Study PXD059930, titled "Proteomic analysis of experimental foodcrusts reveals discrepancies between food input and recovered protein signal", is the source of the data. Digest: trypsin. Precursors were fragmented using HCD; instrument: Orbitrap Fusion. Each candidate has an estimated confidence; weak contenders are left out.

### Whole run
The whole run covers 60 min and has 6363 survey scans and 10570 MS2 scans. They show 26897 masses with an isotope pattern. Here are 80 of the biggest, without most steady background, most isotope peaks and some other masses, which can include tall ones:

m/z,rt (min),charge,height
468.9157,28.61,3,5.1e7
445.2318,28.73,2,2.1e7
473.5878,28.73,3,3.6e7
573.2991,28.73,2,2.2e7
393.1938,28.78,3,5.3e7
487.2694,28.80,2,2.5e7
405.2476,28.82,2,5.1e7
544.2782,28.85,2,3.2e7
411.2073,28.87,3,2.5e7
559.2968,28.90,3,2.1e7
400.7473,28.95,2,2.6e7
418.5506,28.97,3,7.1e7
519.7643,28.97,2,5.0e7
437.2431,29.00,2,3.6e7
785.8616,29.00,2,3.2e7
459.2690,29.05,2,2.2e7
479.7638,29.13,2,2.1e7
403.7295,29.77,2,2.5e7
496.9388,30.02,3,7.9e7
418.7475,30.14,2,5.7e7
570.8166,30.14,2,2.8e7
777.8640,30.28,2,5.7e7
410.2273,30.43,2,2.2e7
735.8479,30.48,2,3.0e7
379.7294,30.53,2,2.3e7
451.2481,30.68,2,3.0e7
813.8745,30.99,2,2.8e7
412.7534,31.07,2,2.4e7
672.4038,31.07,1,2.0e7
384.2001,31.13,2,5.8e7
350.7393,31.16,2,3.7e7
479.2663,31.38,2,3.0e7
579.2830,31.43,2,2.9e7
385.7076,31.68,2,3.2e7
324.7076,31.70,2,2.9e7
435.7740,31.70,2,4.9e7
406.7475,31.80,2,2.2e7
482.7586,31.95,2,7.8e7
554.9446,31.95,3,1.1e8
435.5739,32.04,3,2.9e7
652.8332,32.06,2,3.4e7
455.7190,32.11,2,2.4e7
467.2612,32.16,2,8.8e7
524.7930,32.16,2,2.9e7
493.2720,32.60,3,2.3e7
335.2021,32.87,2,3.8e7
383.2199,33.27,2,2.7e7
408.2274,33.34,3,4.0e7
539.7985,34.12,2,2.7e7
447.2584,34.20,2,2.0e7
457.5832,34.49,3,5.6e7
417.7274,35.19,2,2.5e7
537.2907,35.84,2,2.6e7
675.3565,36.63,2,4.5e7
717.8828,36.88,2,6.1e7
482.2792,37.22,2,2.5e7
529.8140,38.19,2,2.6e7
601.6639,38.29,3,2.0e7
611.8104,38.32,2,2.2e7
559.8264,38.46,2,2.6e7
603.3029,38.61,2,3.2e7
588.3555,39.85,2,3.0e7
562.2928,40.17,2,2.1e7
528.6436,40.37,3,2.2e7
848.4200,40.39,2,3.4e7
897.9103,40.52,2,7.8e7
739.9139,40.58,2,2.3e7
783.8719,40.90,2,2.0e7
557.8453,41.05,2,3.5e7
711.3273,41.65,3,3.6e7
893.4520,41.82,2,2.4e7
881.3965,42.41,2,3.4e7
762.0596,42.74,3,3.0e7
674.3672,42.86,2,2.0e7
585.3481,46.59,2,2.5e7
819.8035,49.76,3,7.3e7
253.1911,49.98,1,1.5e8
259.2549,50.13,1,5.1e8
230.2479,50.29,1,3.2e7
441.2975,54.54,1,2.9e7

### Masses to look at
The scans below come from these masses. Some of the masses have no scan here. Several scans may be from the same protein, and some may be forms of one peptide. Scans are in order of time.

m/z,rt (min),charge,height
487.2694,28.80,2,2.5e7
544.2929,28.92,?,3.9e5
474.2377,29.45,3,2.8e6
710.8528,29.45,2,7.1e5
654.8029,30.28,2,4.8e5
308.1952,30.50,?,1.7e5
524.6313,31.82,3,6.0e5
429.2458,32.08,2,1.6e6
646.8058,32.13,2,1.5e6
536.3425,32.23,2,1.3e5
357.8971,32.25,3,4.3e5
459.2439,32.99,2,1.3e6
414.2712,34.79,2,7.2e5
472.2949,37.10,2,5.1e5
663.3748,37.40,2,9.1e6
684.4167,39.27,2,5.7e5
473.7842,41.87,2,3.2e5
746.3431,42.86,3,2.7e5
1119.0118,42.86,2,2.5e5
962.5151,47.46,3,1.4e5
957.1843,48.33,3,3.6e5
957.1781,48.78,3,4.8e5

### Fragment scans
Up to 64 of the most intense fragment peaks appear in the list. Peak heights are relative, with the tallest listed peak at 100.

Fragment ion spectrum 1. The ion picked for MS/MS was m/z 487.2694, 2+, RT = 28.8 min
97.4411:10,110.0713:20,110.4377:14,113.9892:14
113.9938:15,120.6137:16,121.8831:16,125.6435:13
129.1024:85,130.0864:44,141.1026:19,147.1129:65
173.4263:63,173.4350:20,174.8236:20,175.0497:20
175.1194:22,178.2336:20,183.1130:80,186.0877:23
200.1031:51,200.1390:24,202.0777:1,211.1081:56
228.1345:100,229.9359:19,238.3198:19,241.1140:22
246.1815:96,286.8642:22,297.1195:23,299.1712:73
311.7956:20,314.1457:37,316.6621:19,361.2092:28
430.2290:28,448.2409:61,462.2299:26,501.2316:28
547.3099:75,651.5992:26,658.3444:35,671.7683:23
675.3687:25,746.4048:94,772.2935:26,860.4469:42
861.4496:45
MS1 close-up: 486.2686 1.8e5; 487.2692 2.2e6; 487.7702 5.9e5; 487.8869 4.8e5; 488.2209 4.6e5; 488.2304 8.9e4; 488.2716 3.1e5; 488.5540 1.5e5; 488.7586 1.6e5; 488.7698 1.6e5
Matched peaks: 147.1129 = y_1 +K, 246.1815 = y_2 +V, 361.2092 = y_3 +D, 448.2409 = y_4 +S, 547.3099 = y_5 +V, 675.3687 = y_6 +Q, 746.4048 = y_7 +A, 860.4469 = y_8 +N, 228.1345 = b_2 +LN, 299.1712 = b_3 +A, 129.1024 = y_1-H2O, 130.0864 = y_1-NH3, 430.2290 = y_4-H2O, 658.3444 = y_6-NH3, 211.1081 = b_2-NH3, 200.1390 = a_2, 186.0877 = internal NA, 200.1031 = internal AQ, 314.1457 = internal NAQ, 861.4496 = y_8 iso1
Peptide: LNAQVSDVK
Est. probability: 99%
From: Malate dehydrogenase, cytoplasmic (NR1, Q9SML8)

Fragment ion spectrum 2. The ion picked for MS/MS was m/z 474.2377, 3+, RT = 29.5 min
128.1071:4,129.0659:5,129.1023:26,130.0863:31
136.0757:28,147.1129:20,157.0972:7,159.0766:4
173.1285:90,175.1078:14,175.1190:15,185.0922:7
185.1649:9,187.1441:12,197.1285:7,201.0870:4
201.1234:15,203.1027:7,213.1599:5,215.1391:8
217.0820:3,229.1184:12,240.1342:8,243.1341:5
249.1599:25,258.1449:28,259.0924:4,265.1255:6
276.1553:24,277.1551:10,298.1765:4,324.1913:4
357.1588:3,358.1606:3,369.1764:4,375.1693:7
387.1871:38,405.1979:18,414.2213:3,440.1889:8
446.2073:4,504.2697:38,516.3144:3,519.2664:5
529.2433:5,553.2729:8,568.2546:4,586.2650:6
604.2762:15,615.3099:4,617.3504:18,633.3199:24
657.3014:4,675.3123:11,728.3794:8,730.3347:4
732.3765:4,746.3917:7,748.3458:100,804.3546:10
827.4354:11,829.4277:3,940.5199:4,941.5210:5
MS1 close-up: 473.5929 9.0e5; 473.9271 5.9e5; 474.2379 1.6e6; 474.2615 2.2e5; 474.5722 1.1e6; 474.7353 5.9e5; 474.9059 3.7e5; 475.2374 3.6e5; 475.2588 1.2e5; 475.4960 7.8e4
Matched peaks: 147.1129 = y_1 +K, 276.1553 = y_2 +E, 405.1979 = y_3 +E, 203.1027 = y_3++, 504.2697 = y_4 +V, 617.3504 = y_5 +L, 746.3917 = y_6 +E, 375.1693 = b_3 +KMD, 446.2073 = b_4 +A, 604.2762 = b_6 +TG, 675.3123 = b_7 +A, 804.3546 = b_8 +E, 129.1023 = y_1-H2O, 130.0863 = y_1-NH3, 258.1449 = y_2-H2O, 387.1871 = y_3-H2O, 728.3794 = y_6-H2O, 357.1588 = b_3-H2O, 529.2433 = b_5-H2O, 265.1255 = b_5-H2O++, 586.2650 = b_6-H2O, 657.3014 = b_7-H2O, 358.1606 = internal VEE
Peptide: KMDATGAELVEEK
Est. probability: 99%
From: Malate dehydrogenase, cytoplasmic (NR1, Q9SML8)

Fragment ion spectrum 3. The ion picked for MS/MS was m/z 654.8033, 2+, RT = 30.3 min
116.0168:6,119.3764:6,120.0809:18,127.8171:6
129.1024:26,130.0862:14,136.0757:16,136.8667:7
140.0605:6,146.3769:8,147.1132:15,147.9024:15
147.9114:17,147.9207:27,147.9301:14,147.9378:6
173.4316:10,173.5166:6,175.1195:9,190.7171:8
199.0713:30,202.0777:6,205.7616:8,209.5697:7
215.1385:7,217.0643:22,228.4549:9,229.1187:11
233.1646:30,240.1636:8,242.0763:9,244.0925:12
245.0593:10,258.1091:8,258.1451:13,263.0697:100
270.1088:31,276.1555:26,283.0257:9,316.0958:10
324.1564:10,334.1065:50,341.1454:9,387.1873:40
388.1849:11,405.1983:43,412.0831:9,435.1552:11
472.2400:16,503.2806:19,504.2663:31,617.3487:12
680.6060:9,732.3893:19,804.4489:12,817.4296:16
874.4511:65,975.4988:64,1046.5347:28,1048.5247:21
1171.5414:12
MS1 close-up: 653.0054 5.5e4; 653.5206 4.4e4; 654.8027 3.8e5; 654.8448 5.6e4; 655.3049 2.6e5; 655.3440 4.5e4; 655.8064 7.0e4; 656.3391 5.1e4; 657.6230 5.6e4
Relative to scan 2, the neutral mass is about 112.10 Da lighter. The peaks in common include that scan's y_1, y_2, y_3, y_4 and y_5. Moved by the same mass: scan 2's b_3 to 263.0697 (b_2 here), b_4 to 334.1065 (b_3 here).
Matched peaks: 147.1132 = y_1 +K, 276.1555 = y_2 +E, 405.1983 = y_3 +E, 504.2663 = y_4 +V, 617.3487 = y_5 +L, 817.4296 = y_7 +AE, 874.4511 = y_8 +G, 975.4988 = y_9 +T, 1046.5347 = y_10 +A, 263.0697 = b_2 +M[Oxidation]D, 334.1065 = b_3 +A, 435.1552 = b_4 +T, 129.1024 = y_1-H2O, 130.0862 = y_1-NH3, 258.1451 = y_2-H2O, 387.1873 = y_3-H2O, 199.0713 = b_2-CH4SO, 245.0593 = b_2-H2O, 270.1088 = b_3-CH4SO, 316.0958 = b_3-H2O, 229.1187 = internal VE, 258.1091 = internal GAE
Peptide: M[Oxidation]DATGAELVEEK
Est. probability: 99%
From: Malate dehydrogenase, cytoplasmic (NR1, Q9SML8)

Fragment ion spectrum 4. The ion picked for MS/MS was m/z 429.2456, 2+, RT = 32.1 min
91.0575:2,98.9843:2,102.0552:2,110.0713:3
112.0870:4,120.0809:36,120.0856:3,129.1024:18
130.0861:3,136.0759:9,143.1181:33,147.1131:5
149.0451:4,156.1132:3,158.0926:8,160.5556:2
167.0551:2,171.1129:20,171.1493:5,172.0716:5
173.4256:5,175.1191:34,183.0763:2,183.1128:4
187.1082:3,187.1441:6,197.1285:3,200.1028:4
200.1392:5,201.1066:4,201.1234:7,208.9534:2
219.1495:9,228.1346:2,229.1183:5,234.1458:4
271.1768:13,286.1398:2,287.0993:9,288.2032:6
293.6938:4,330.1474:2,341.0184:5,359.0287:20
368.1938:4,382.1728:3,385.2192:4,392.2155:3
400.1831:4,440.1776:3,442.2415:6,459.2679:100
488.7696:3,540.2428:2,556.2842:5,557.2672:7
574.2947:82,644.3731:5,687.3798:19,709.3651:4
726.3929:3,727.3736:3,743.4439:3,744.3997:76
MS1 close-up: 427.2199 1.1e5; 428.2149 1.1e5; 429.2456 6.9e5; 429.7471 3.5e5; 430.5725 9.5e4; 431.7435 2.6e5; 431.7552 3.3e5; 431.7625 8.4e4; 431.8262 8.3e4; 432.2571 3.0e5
Matched peaks: 175.1191 = y_1 +R, 288.2032 = y_2 +L, 459.2679 = y_4 +GN, 574.2947 = y_5 +D, 687.3798 = y_6 +I, 744.3997 = y_7 +G, 171.1129 = b_2 +LG, 158.0926 = y_1-NH3, 271.1768 = y_2-NH3, 385.2192 = y_3-NH3, 442.2415 = y_4-NH3, 556.2842 = y_5-H2O, 557.2672 = y_5-NH3, 726.3929 = y_7-H2O, 727.3736 = y_7-NH3, 143.1181 = a_2, 172.0716 = internal GN, 200.1392 = internal NL-CO, 201.1234 = internal ID-CO, 228.1346 = internal NL, 229.1183 = internal ID, 286.1398 = internal GID, 287.0993 = internal DGN, 400.1831 = internal IDGN, 112.0870 = Imm-R-NH3
Peptide: LGIDGNLR
Est. probability: 99%
From: SIEP1L protein (siep1l, Q39436)

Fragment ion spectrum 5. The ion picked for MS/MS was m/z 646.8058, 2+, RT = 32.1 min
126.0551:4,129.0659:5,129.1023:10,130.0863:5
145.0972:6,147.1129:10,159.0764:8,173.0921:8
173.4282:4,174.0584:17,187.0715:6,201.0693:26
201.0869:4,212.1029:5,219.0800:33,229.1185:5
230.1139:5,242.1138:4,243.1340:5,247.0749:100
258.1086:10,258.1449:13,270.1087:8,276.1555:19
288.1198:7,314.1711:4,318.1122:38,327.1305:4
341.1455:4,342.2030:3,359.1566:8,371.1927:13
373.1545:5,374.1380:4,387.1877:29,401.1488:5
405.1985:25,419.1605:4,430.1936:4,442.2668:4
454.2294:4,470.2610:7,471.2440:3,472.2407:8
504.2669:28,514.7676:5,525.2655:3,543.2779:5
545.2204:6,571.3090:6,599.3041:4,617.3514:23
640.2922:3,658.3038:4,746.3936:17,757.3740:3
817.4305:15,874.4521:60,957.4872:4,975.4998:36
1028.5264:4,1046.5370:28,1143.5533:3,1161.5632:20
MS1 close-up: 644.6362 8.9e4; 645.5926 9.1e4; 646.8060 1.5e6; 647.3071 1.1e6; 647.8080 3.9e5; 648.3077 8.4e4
Against scan 3, this peptide measures about 16.00 Da lighter. Shared peaks include that scan's y_2, y_3, y_4, y_5, y_7, y_8, y_9 and y_10. Moved by the same mass: scan 3's b_2 to 247.0749, b_3 to 318.1122, b_4 to 419.1605.
Matched peaks: 147.1129 = y_1 +K, 276.1555 = y_2 +E, 405.1985 = y_3 +E, 504.2669 = y_4 +V, 617.3514 = y_5 +L, 746.3936 = y_6 +E, 817.4305 = y_7 +A, 874.4521 = y_8 +G, 975.4998 = y_9 +T, 1046.5370 = y_10 +A, 1161.5632 = y_11 +D, 247.0749 = b_2 +MD, 318.1122 = b_3 +A, 419.1605 = b_4 +T, 129.1023 = y_1-H2O, 130.0863 = y_1-NH3, 258.1449 = y_2-H2O, 387.1877 = y_3-H2O, 957.4872 = y_9-H2O, 1028.5264 = y_10-H2O, 514.7676 = y_10-H2O++, 1143.5533 = y_11-H2O, 401.1488 = b_4-H2O, 219.0800 = a_2, 129.0659 = internal GA, 145.0972 = internal AT-CO, 159.0764 = internal TG, 173.0921 = internal AT, 187.0715 = internal DA, 201.0869 = internal AE, 212.1029 = internal ATG-H2O, 229.1185 = internal VE, 230.1139 = internal ATG, 243.1340 = internal EL, 258.1086 = internal GAE, 270.1087 = internal DAT-H2O, 288.1198 = internal DAT, 314.1711 = internal AEL, 342.2030 = internal ELV, 359.1566 = internal TGAE, 371.1927 = internal GAEL, 471.2440 = internal ELVE
Peptide: MDATGAELVEEK
Est. probability: 99%
From: Malate dehydrogenase, cytoplasmic (NR1, Q9SML8)

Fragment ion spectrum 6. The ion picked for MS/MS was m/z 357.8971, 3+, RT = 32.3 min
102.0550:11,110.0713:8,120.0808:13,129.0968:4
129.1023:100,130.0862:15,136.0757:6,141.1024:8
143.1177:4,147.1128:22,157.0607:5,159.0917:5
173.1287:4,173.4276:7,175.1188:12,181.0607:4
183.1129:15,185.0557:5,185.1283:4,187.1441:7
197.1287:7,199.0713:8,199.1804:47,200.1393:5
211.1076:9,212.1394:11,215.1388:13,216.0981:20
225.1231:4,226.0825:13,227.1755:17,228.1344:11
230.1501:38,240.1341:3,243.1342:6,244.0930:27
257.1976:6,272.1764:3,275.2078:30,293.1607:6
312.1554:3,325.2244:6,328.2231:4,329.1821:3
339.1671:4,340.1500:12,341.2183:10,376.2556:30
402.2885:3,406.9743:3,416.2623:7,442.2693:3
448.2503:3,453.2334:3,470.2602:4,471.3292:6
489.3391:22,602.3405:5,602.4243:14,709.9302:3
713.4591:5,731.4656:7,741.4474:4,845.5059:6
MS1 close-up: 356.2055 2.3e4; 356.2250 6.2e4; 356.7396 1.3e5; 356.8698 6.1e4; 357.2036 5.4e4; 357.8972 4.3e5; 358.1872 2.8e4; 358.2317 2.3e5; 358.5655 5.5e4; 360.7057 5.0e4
Matched peaks: 147.1128 = y_1 +K, 275.2078 = y_2 +K, 376.2556 = y_3 +T, 489.3391 = y_4 +L, 602.4243 = y_5 +L, 731.4656 = y_6 +E, 845.5059 = y_7 +N, 227.1755 = b_2 +LL, 341.2183 = b_3 +N, 470.2602 = b_4 +E, 129.1023 = y_1-H2O, 130.0862 = y_1-NH3, 257.1976 = y_2-H2O, 471.3292 = y_4-H2O, 713.4591 = y_6-H2O, 453.2334 = b_4-NH3, 199.1804 = a_2, 442.2693 = a_4, 328.2231 = internal LLT, 102.0550 = Imm-E
Peptide: LLNELLTKK
Est. probability: 99%
From: glutamate decarboxylase (BVRB_1g023250, A0A0J8BHK7)

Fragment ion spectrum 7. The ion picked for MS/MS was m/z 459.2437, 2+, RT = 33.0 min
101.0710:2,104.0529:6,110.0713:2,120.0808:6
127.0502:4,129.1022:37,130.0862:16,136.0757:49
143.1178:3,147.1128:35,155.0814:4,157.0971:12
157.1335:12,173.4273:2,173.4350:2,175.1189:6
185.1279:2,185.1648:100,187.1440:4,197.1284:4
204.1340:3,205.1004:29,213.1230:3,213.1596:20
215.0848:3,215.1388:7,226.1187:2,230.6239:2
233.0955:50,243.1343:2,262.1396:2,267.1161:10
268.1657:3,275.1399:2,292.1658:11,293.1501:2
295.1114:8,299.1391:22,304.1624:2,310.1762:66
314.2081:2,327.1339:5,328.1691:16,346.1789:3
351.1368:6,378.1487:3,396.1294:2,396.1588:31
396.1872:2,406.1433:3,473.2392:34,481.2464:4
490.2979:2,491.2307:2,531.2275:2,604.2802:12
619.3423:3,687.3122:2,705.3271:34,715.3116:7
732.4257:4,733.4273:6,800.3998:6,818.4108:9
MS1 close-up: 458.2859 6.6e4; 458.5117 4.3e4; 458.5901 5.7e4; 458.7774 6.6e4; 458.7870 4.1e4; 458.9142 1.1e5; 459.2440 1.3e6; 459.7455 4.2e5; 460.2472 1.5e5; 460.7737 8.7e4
Matched peaks: 147.1128 = y_1 +K, 310.1762 = y_2 +Y, 473.2392 = y_3 +Y, 604.2802 = y_4 +M, 705.3271 = y_5 +T, 818.4108 = y_6 +L, 213.1596 = b_2 +VL, 314.2081 = b_3 +T, 129.1022 = y_1-H2O, 130.0862 = y_1-NH3, 292.1658 = y_2-H2O, 293.1501 = y_2-NH3, 687.3122 = y_5-H2O, 800.3998 = y_6-H2O, 185.1648 = a_2, 187.1440 = internal LT-CO, 197.1284 = internal LT-H2O, 205.1004 = internal TM-CO, 215.0848 = internal TM-H2O, 215.1388 = internal LT, 233.0955 = internal TM, 267.1161 = internal MY-CO, 295.1114 = internal MY, 299.1391 = internal YY-CO, 327.1339 = internal YY, 328.1691 = internal LTM-H2O, 346.1789 = internal LTM, 378.1487 = internal TMY-H2O, 396.1588 = internal TMY, 104.0529 = Imm-M, 136.0757 = Imm-Y
Peptide: VLTMYYK
Est. probability: 99%
From: SIEP1L protein (siep1l, Q39436)

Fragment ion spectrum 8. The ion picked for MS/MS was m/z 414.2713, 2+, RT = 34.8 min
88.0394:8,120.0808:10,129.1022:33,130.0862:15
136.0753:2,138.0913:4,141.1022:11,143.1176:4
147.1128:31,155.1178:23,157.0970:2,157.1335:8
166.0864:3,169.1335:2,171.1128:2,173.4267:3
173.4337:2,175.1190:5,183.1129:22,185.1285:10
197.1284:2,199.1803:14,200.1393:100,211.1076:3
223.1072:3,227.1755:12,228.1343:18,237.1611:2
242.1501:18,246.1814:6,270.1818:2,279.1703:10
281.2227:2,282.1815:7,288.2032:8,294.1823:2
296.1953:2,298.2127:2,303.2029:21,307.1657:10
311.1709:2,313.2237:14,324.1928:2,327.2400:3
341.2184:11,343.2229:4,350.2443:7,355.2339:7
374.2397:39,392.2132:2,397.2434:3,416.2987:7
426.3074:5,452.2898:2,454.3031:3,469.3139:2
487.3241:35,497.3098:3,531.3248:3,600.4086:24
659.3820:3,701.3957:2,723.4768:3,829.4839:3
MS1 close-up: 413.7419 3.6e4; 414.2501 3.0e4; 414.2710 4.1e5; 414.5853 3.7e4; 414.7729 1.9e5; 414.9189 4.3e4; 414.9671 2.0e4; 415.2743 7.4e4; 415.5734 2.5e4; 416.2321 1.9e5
Matched peaks: 147.1128 = y_1 +K, 246.1814 = y_2 +V, 303.2029 = y_3 +G, 374.2397 = y_4 +A, 487.3241 = y_5 +L, 600.4086 = y_6 +I, 228.1343 = b_2 +NL, 341.2184 = b_3 +I, 454.3031 = b_4 +L, 129.1022 = y_1-H2O, 130.0862 = y_1-NH3, 211.1076 = b_2-NH3, 324.1928 = b_3-NH3, 200.1393 = a_2, 313.2237 = a_3, 426.3074 = a_4, 157.0970 = internal GV, 157.1335 = internal LA-CO, 185.1285 = internal LA, 199.1803 = internal LI-CO, 227.1755 = internal LI, 242.1501 = internal LAG, 298.2127 = internal ILA, 355.2339 = internal ILAG
Peptide: NLILAGVK
Est. probability: 45%
Next best: NIILAGVK [45%]

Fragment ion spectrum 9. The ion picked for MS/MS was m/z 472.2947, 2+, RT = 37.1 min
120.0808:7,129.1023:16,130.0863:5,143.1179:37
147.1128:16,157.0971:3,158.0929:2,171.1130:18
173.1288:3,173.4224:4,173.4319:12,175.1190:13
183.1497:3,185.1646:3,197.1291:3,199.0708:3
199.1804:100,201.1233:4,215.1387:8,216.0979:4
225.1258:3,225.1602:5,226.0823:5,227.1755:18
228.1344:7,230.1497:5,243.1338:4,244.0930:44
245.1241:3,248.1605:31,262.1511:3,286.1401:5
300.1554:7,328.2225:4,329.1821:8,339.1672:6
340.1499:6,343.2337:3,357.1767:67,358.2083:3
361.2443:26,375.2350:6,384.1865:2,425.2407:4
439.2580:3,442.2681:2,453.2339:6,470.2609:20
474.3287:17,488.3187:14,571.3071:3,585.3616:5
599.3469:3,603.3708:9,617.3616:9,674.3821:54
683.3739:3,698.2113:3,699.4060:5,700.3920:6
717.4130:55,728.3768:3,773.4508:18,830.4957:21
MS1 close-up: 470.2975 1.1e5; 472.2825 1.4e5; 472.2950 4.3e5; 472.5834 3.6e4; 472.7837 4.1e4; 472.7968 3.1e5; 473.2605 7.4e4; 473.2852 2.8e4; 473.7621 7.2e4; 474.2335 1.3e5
Against scan 6, the neutral mass is about 128.09 Da lighter. The peaks in common include that scan's b_2, b_4 and y_1. Shifted by that mass: scan 6's y_3 to 248.1605 (y_2 here), y_4 to 361.2443 (y_3 here), y_5 to 474.3287 (y_4 here), y_6 to 603.3708 (y_5 here), y_7 to 717.4130 (y_6 here).
Matched peaks: 147.1128 = y_1 +K, 248.1605 = y_2 +T, 361.2443 = y_3 +L, 474.3287 = y_4 +L, 603.3708 = y_5 +E, 717.4130 = y_6 +N, 830.4957 = y_7 +L, 227.1755 = b_2 +LL, 470.2609 = b_4 +NE, 129.1023 = y_1-H2O, 130.0863 = y_1-NH3, 230.1497 = y_2-H2O, 343.2337 = y_3-H2O, 585.3616 = y_5-H2O, 699.4060 = y_6-H2O, 700.3920 = y_6-NH3, 453.2339 = b_4-NH3, 199.1804 = a_2, 442.2681 = a_4, 197.1291 = internal LT-H2O, 215.1387 = internal LT, 216.0979 = internal NE-CO, 226.0823 = internal NE-H2O, 228.1344 = internal LN, 243.1338 = internal EL, 244.0930 = internal NE, 328.2225 = internal LLT, 339.1672 = internal LNE-H2O, 357.1767 = internal LNE
Peptide: LLNELLTK
Est. probability: 99%
From: glutamate decarboxylase (BVRB_1g023250, A0A0J8BHK7)
Another precursor seems to contribute: GLVGEIISR, charge 2, m/z 472.28; its peaks: 171.1130 = b_2, 175.1190 = y_1, 262.1511 = y_2, 375.2350 = y_3, 488.3187 = y_4, 617.3616 = y_5, 674.3821 = y_6, 773.4508 = y_7

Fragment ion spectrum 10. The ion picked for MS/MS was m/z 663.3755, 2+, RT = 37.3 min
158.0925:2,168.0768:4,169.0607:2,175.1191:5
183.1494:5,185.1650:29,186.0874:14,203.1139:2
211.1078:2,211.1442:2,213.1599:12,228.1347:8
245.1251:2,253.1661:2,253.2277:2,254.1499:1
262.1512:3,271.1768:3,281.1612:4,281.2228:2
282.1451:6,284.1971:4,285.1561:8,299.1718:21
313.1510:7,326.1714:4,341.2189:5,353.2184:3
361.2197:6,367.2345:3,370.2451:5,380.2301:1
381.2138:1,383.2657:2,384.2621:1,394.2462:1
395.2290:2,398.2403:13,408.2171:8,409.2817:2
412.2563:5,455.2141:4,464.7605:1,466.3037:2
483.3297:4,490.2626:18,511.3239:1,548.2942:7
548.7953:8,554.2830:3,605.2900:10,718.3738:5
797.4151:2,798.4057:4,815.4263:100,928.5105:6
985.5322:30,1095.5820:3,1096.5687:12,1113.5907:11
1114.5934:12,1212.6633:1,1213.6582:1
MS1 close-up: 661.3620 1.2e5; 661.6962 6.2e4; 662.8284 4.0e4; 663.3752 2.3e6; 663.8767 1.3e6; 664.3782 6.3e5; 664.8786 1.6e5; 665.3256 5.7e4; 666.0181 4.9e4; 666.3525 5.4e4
Matched peaks: 175.1191 = y_1 +R, 262.1512 = y_2 +S, 361.2197 = y_3 +V, 490.2626 = y_4 +E, 605.2900 = y_5 +D, 718.3738 = y_6 +I, 815.4263 = y_7 +P, 408.2171 = y_7++, 928.5105 = y_8 +L, 464.7605 = y_8++, 985.5322 = y_9 +G, 1113.5907 = y_10 +Q, 1212.6633 = y_11 +V, 213.1599 = b_2 +IV, 341.2189 = b_3 +Q, 398.2403 = b_4 +G, 511.3239 = b_5 +L, 158.0925 = y_1-NH3, 245.1251 = y_2-NH3, 797.4151 = y_7-H2O, 798.4057 = y_7-NH3, 1095.5820 = y_10-H2O, 1096.5687 = y_10-NH3, 548.2942 = y_10-H2O++, 380.2301 = b_4-H2O, 381.2138 = b_4-NH3, 185.1650 = a_2, 370.2451 = a_4, 483.3297 = a_5, 183.1494 = internal LP-CO, 186.0874 = internal QG, 211.1442 = internal LP, 228.1347 = internal VQ, 285.1561 = internal VQG, 299.1718 = internal QGL, 326.1714 = internal PID, 455.2141 = internal PIDE, 554.2830 = internal PIDEV, 548.7953 = y_10-H2O++ iso1, 1114.5934 = y_10 iso1, 1213.6582 = y_11 iso1
Peptide: IVQGLPIDEVSR
Est. probability: 99%
From: Malate dehydrogenase, cytoplasmic (NR1, Q9SML8)

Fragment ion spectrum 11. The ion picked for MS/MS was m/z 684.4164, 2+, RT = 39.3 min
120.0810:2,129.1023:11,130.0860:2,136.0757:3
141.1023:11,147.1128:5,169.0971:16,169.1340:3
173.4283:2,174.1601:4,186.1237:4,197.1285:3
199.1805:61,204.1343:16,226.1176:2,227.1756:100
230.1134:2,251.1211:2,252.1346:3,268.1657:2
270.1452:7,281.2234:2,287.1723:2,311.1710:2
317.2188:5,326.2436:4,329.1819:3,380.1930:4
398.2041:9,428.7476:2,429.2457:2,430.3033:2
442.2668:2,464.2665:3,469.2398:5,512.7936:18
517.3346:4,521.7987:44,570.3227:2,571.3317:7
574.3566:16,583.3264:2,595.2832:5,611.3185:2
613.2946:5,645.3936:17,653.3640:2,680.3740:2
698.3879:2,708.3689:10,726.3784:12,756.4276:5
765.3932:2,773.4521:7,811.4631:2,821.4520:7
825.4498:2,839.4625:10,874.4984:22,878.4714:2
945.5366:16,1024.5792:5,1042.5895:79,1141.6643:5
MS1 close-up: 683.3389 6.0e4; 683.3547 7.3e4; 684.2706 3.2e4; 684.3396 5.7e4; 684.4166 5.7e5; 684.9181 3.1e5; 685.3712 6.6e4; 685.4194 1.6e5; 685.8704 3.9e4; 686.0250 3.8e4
Matched peaks: 147.1128 = y_1 +K, 204.1343 = y_2 +G, 317.2188 = y_3 +I, 430.3033 = y_4 +L, 517.3346 = y_5 +S, 574.3566 = y_6 +G, 645.3936 = y_7 +A, 773.4521 = y_8 +Q, 874.4984 = y_9 +T, 945.5366 = y_10 +A, 1042.5895 = y_11 +P, 521.7987 = y_11++, 1141.6643 = y_12 +V, 571.3317 = y_12++, 227.1756 = b_2 +LL, 326.2436 = b_3 +V, 129.1023 = y_1-H2O, 130.0860 = y_1-NH3, 186.1237 = y_2-H2O, 756.4276 = y_8-NH3, 428.7476 = y_9-H2O++, 464.2665 = y_10-H2O++, 1024.5792 = y_11-H2O, 512.7936 = y_11-H2O++, 199.1805 = a_2, 141.1023 = internal PA-CO, 169.0971 = internal PA, 169.1340 = internal VP-CO, 197.1285 = internal VP, 230.1134 = internal TQ, 252.1346 = internal PAT-H2O, 268.1657 = internal VPA, 270.1452 = internal PAT, 329.1819 = internal AGSL, 398.2041 = internal PATQ, 469.2398 = internal PATQA, 429.2457 = y_9-H2O++ iso1
Peptide: LLVPATQAGSLIGK
Est. probability: 99%
From: K Homology domain-containing protein (BVRB_4g083560, A0A0J8CIE0)

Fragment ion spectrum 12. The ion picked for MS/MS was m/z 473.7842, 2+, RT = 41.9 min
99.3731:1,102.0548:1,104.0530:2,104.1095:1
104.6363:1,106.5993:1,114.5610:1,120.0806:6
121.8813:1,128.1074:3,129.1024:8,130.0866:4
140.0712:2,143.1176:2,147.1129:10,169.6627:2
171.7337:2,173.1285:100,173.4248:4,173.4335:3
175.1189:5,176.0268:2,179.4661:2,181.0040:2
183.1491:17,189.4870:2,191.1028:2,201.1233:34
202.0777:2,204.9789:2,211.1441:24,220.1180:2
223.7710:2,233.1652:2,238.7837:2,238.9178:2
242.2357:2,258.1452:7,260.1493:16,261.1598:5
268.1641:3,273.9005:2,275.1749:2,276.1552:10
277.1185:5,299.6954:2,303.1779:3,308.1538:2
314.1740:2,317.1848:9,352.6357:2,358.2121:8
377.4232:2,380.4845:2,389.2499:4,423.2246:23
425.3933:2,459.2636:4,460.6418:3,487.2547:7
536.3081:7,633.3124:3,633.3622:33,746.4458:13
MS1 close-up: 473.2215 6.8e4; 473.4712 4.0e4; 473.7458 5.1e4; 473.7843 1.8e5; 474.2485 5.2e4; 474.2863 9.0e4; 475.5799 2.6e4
Matched peaks: 147.1129 = y_1 +K, 276.1552 = y_2 +E, 423.2246 = y_3 +F, 536.3081 = y_4 +L, 633.3622 = y_5 +P, 317.1848 = y_5++, 746.4458 = y_6 +I, 201.1233 = b_2 +SI, 129.1024 = y_1-H2O, 130.0866 = y_1-NH3, 258.1452 = y_2-H2O, 173.1285 = a_2, 183.1491 = internal IP-CO, 211.1441 = internal IP, 233.1652 = internal LF-CO, 261.1598 = internal LF, 277.1185 = internal FE, 358.2121 = internal PLF, 487.2547 = internal PLFE, 102.0548 = Imm-E, 120.0806 = Imm-F
Peptide: SIIPLFEK
Est. probability: 99%
From: K Homology domain-containing protein (BVRB_4g083560, A0A0J8CIE0)

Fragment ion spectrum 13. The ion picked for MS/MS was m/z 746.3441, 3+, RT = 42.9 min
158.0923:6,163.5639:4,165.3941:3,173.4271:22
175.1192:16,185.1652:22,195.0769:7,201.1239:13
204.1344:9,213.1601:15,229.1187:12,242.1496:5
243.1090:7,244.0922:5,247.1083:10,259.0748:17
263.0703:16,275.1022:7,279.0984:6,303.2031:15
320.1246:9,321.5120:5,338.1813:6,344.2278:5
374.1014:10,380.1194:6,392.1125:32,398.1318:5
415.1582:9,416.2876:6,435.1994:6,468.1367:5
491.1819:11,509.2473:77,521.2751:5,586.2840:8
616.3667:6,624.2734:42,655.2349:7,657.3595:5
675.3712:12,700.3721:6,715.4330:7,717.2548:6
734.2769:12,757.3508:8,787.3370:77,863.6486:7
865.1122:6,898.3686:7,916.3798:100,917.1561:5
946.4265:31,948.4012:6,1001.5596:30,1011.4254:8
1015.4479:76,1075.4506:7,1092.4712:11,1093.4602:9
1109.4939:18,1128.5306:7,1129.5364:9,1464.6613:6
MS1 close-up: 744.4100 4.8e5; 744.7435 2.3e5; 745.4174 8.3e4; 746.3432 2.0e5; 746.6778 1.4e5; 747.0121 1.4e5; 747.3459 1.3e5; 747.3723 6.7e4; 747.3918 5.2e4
Matched peaks: 175.1192 = y_1 +R, 338.1813 = y_2 +Y, 509.2473 = y_4 +GN, 624.2734 = y_5 +D, 787.3370 = y_6 +Y, 916.3798 = y_7 +E, 1015.4479 = y_8 +V, 1128.5306 = y_9 +I, 213.1601 = b_2 +IV, 946.4265 = b_9, 1109.4939 = b_10 +Y, 158.0923 = y_1-NH3, 435.1994 = y_3-NH3, 898.3686 = y_7-H2O, 757.3508 = b_7-NH3, 1092.4712 = b_10-NH3, 185.1652 = a_2, 201.1239 = internal VE-CO, 229.1187 = internal VE, 243.1090 = internal NQ, 279.0984 = internal DY, 320.1246 = internal GDF, 415.1582 = internal NQGD, 1129.5364 = y_9 iso1
Peptide: IVNQGDFGDYIVEYDGNYR
Est. probability: 99%
From: SIEP1L protein (siep1l, Q39436)

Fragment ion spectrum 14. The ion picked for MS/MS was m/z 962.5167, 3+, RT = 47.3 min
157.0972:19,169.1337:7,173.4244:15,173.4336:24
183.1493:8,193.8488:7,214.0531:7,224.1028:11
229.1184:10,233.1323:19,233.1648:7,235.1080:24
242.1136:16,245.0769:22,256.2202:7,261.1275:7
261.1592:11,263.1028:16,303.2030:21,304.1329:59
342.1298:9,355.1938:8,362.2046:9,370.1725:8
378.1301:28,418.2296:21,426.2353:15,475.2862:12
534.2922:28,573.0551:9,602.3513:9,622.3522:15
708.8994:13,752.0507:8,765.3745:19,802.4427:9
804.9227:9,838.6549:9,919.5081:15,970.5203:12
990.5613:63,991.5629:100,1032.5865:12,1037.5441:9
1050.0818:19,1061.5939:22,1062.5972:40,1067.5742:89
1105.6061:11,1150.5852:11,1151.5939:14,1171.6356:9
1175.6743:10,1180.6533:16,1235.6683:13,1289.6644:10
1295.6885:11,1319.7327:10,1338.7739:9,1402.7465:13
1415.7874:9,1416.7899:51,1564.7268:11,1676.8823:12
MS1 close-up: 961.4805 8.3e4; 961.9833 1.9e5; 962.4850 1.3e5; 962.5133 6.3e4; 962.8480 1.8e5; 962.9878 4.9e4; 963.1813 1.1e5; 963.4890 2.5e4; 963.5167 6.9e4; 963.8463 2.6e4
Matched peaks: 303.2030 = y_3 +GVK, 418.2296 = y_4 +N[Deamidated], 602.3513 = y_6 +AL, 970.5203 = y_10, 1067.5742 = y_11 +P, 534.2922 = y_11++, 1180.6533 = y_12 +I, 1295.6885 = y_13 +D, 1676.8823 = y_16 +HML, 1050.0818 = y_20++, 157.0972 = b_2 +GV, 304.1329 = b_3 +M[Oxidation], 1105.6061 = y_21-NH3++, 1032.5865 = b_11-CH4SO
Peptide: GVM[Oxidation]LGANQPVILHMLDIPPAAEALN[Deamidated]GVK
Est. probability: 90%
From: Malate dehydrogenase, cytoplasmic (NR1, Q9SML8)

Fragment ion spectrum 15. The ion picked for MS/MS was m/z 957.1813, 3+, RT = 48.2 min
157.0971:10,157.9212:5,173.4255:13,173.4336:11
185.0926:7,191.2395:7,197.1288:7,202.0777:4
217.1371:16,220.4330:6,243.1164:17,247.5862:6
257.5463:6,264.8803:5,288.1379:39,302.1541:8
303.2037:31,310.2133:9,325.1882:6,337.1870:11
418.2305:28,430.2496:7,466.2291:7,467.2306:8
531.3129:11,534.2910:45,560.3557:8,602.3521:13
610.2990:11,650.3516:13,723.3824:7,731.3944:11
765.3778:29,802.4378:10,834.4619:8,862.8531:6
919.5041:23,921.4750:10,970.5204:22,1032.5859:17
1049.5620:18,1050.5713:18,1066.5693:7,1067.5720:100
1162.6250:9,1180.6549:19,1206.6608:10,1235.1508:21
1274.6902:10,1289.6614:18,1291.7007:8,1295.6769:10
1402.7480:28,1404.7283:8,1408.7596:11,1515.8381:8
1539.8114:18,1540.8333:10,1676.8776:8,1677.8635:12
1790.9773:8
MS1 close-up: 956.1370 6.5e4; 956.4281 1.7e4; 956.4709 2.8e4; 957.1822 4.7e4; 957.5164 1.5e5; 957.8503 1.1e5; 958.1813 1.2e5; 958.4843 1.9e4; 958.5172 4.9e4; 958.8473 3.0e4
Compared with scan 14, this peptide measures about 16.01 Da lighter. The peaks in common include that scan's y_4, y_6, y_10, y_11, y_11++, y_12, y_13 and y_16.
Matched peaks: 303.2037 = y_3 +GVK, 418.2305 = y_4 +N[Deamidated], 531.3129 = y_5 +L, 602.3521 = y_6 +A, 731.3944 = y_7 +E, 802.4378 = y_8 +A, 970.5204 = y_10 +PA, 1067.5720 = y_11 +P, 534.2910 = y_11++, 1180.6549 = y_12 +I, 1295.6769 = y_13 +D, 1408.7596 = y_14 +L, 1539.8114 = y_15 +M, 1676.8776 = y_16 +H, 1206.6608 = y_23++, 1235.1508 = y_24++ +G, 1291.7007 = y_25++ +L, 157.0971 = b_2 +GV, 288.1379 = b_3 +M, 1049.5620 = y_11-H2O, 197.1288 = internal PV, 302.1541 = internal MLG, 310.2133 = internal PVI, 325.1882 = internal QPV, 337.1870 = internal PPAA, 466.2291 = internal PPAAE, 560.3557 = internal PVILH, 1050.5713 = y_11-H2O iso1
Peptide: GVMLGANQPVILHMLDIPPAAEALN[Deamidated]GVK
Est. probability: 99%
From: Malate dehydrogenase, cytoplasmic (NR1, Q9SML8)

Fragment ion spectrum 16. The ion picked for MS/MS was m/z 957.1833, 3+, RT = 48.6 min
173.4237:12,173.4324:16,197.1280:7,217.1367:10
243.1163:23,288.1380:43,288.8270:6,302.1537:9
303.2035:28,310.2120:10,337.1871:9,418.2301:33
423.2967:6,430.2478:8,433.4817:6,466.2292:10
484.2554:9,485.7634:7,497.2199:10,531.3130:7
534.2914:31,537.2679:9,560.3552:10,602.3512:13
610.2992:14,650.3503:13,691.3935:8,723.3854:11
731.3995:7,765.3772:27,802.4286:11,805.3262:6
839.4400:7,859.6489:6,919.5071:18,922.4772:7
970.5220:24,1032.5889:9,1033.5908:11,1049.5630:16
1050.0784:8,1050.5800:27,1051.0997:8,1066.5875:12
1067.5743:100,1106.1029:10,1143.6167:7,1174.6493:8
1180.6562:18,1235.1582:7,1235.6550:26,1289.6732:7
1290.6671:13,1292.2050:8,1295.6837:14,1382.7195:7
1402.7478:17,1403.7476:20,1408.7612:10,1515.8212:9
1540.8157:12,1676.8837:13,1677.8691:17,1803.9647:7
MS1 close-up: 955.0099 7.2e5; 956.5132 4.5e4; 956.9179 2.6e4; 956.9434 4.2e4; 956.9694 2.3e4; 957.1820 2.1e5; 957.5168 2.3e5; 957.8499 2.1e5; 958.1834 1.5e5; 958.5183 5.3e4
The same precursor as scan 15 and at about the same time. Recurring here: scan 15's y_10, y_11, y_11++, y_12, y_13, y_14, y_16 and y_24++.
Matched peaks: 303.2035 = y_3 +GVK, 418.2301 = y_4 +N[Deamidated], 531.3130 = y_5 +L, 602.3512 = y_6 +A, 731.3995 = y_7 +E, 802.4286 = y_8 +A, 970.5220 = y_10 +PA, 485.7634 = y_10++, 1067.5743 = y_11 +P, 534.2914 = y_11++, 1180.6562 = y_12 +I, 1295.6837 = y_13 +D, 1408.7612 = y_14 +L, 1676.8837 = y_16 +HM, 1050.0784 = y_20++, 1235.1582 = y_24++, 288.1380 = b_3 +GVM, 1049.5630 = y_11-H2O, 197.1280 = internal PV, 302.1537 = internal MLG, 310.2120 = internal PVI, 337.1871 = internal PPAA, 423.2967 = internal PVIL, 466.2292 = internal PPAAE, 497.2199 = internal HMLD, 537.2679 = internal PPAAEA, 560.3552 = internal PVILH, 691.3935 = internal PVILHM
Peptide: GVMLGANQPVILHMLDIPPAAEALN[Deamidated]GVK
Est. probability: 99%
From: Malate dehydrogenase, cytoplasmic (NR1, Q9SML8)

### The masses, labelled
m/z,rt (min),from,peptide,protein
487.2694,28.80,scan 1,LNAQVSDVK,NR1
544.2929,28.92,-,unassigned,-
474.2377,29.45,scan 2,KMDATGAELVEEK,NR1
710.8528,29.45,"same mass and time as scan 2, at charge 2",KMDATGAELVEEK,NR1
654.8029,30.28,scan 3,M[Oxidation]DATGAELVEEK,NR1
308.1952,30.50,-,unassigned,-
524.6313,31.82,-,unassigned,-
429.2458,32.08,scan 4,LGIDGNLR,siep1l
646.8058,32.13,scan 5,MDATGAELVEEK,NR1
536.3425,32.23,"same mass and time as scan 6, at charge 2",LLNELLTKK,glutamate decarboxylase (A0A0J8BHK7)
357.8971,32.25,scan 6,LLNELLTKK,glutamate decarboxylase (A0A0J8BHK7)
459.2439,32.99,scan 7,VLTMYYK,siep1l
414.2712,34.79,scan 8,NLILAGVK (I or L uncertain),-
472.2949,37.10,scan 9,LLNELLTK,glutamate decarboxylase (A0A0J8BHK7)
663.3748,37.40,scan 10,IVQGLPIDEVSR,NR1
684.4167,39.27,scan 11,LLVPATQAGSLIGK,K Homology domain-containing protein (A0A0J8CIE0)
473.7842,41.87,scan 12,SIIPLFEK,K Homology domain-containing protein (A0A0J8CIE0)
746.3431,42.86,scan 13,IVNQGDFGDYIVEYDGNYR,siep1l
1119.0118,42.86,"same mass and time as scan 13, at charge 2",IVNQGDFGDYIVEYDGNYR,siep1l
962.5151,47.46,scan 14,GVM[Oxidation]LGANQPVILHMLDIPPAAEALN[Deamidated]GVK,NR1
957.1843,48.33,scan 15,GVMLGANQPVILHMLDIPPAAEALN[Deamidated]GVK,NR1
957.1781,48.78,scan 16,GVMLGANQPVILHMLDIPPAAEALN[Deamidated]GVK,NR1

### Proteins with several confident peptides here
- Scans 1, 2, 3, 5, 10, 14, 15 and 16: 5 peptides of Malate dehydrogenase, cytoplasmic (NR1, Q9SML8). These scans cover residues 28-55, 172-180, 299-310 and 312-324 of its 332 residues.
- Scans 4, 7 and 13: 3 peptides of SIEP1L protein (siep1l, Q39436). These scans cover residues 36-54, 208-214 and 285-292 of its 391 residues.
- Scans 6 and 9: 2 peptides of glutamate decarboxylase (BVRB_1g023250, A0A0J8BHK7). These scans cover residues 93-101 of its 217 residues.
- Scans 11 and 12: 2 peptides of K Homology domain-containing protein (BVRB_4g083560, A0A0J8CIE0). These scans cover residues 253-266 and 329-336 of its 558 residues.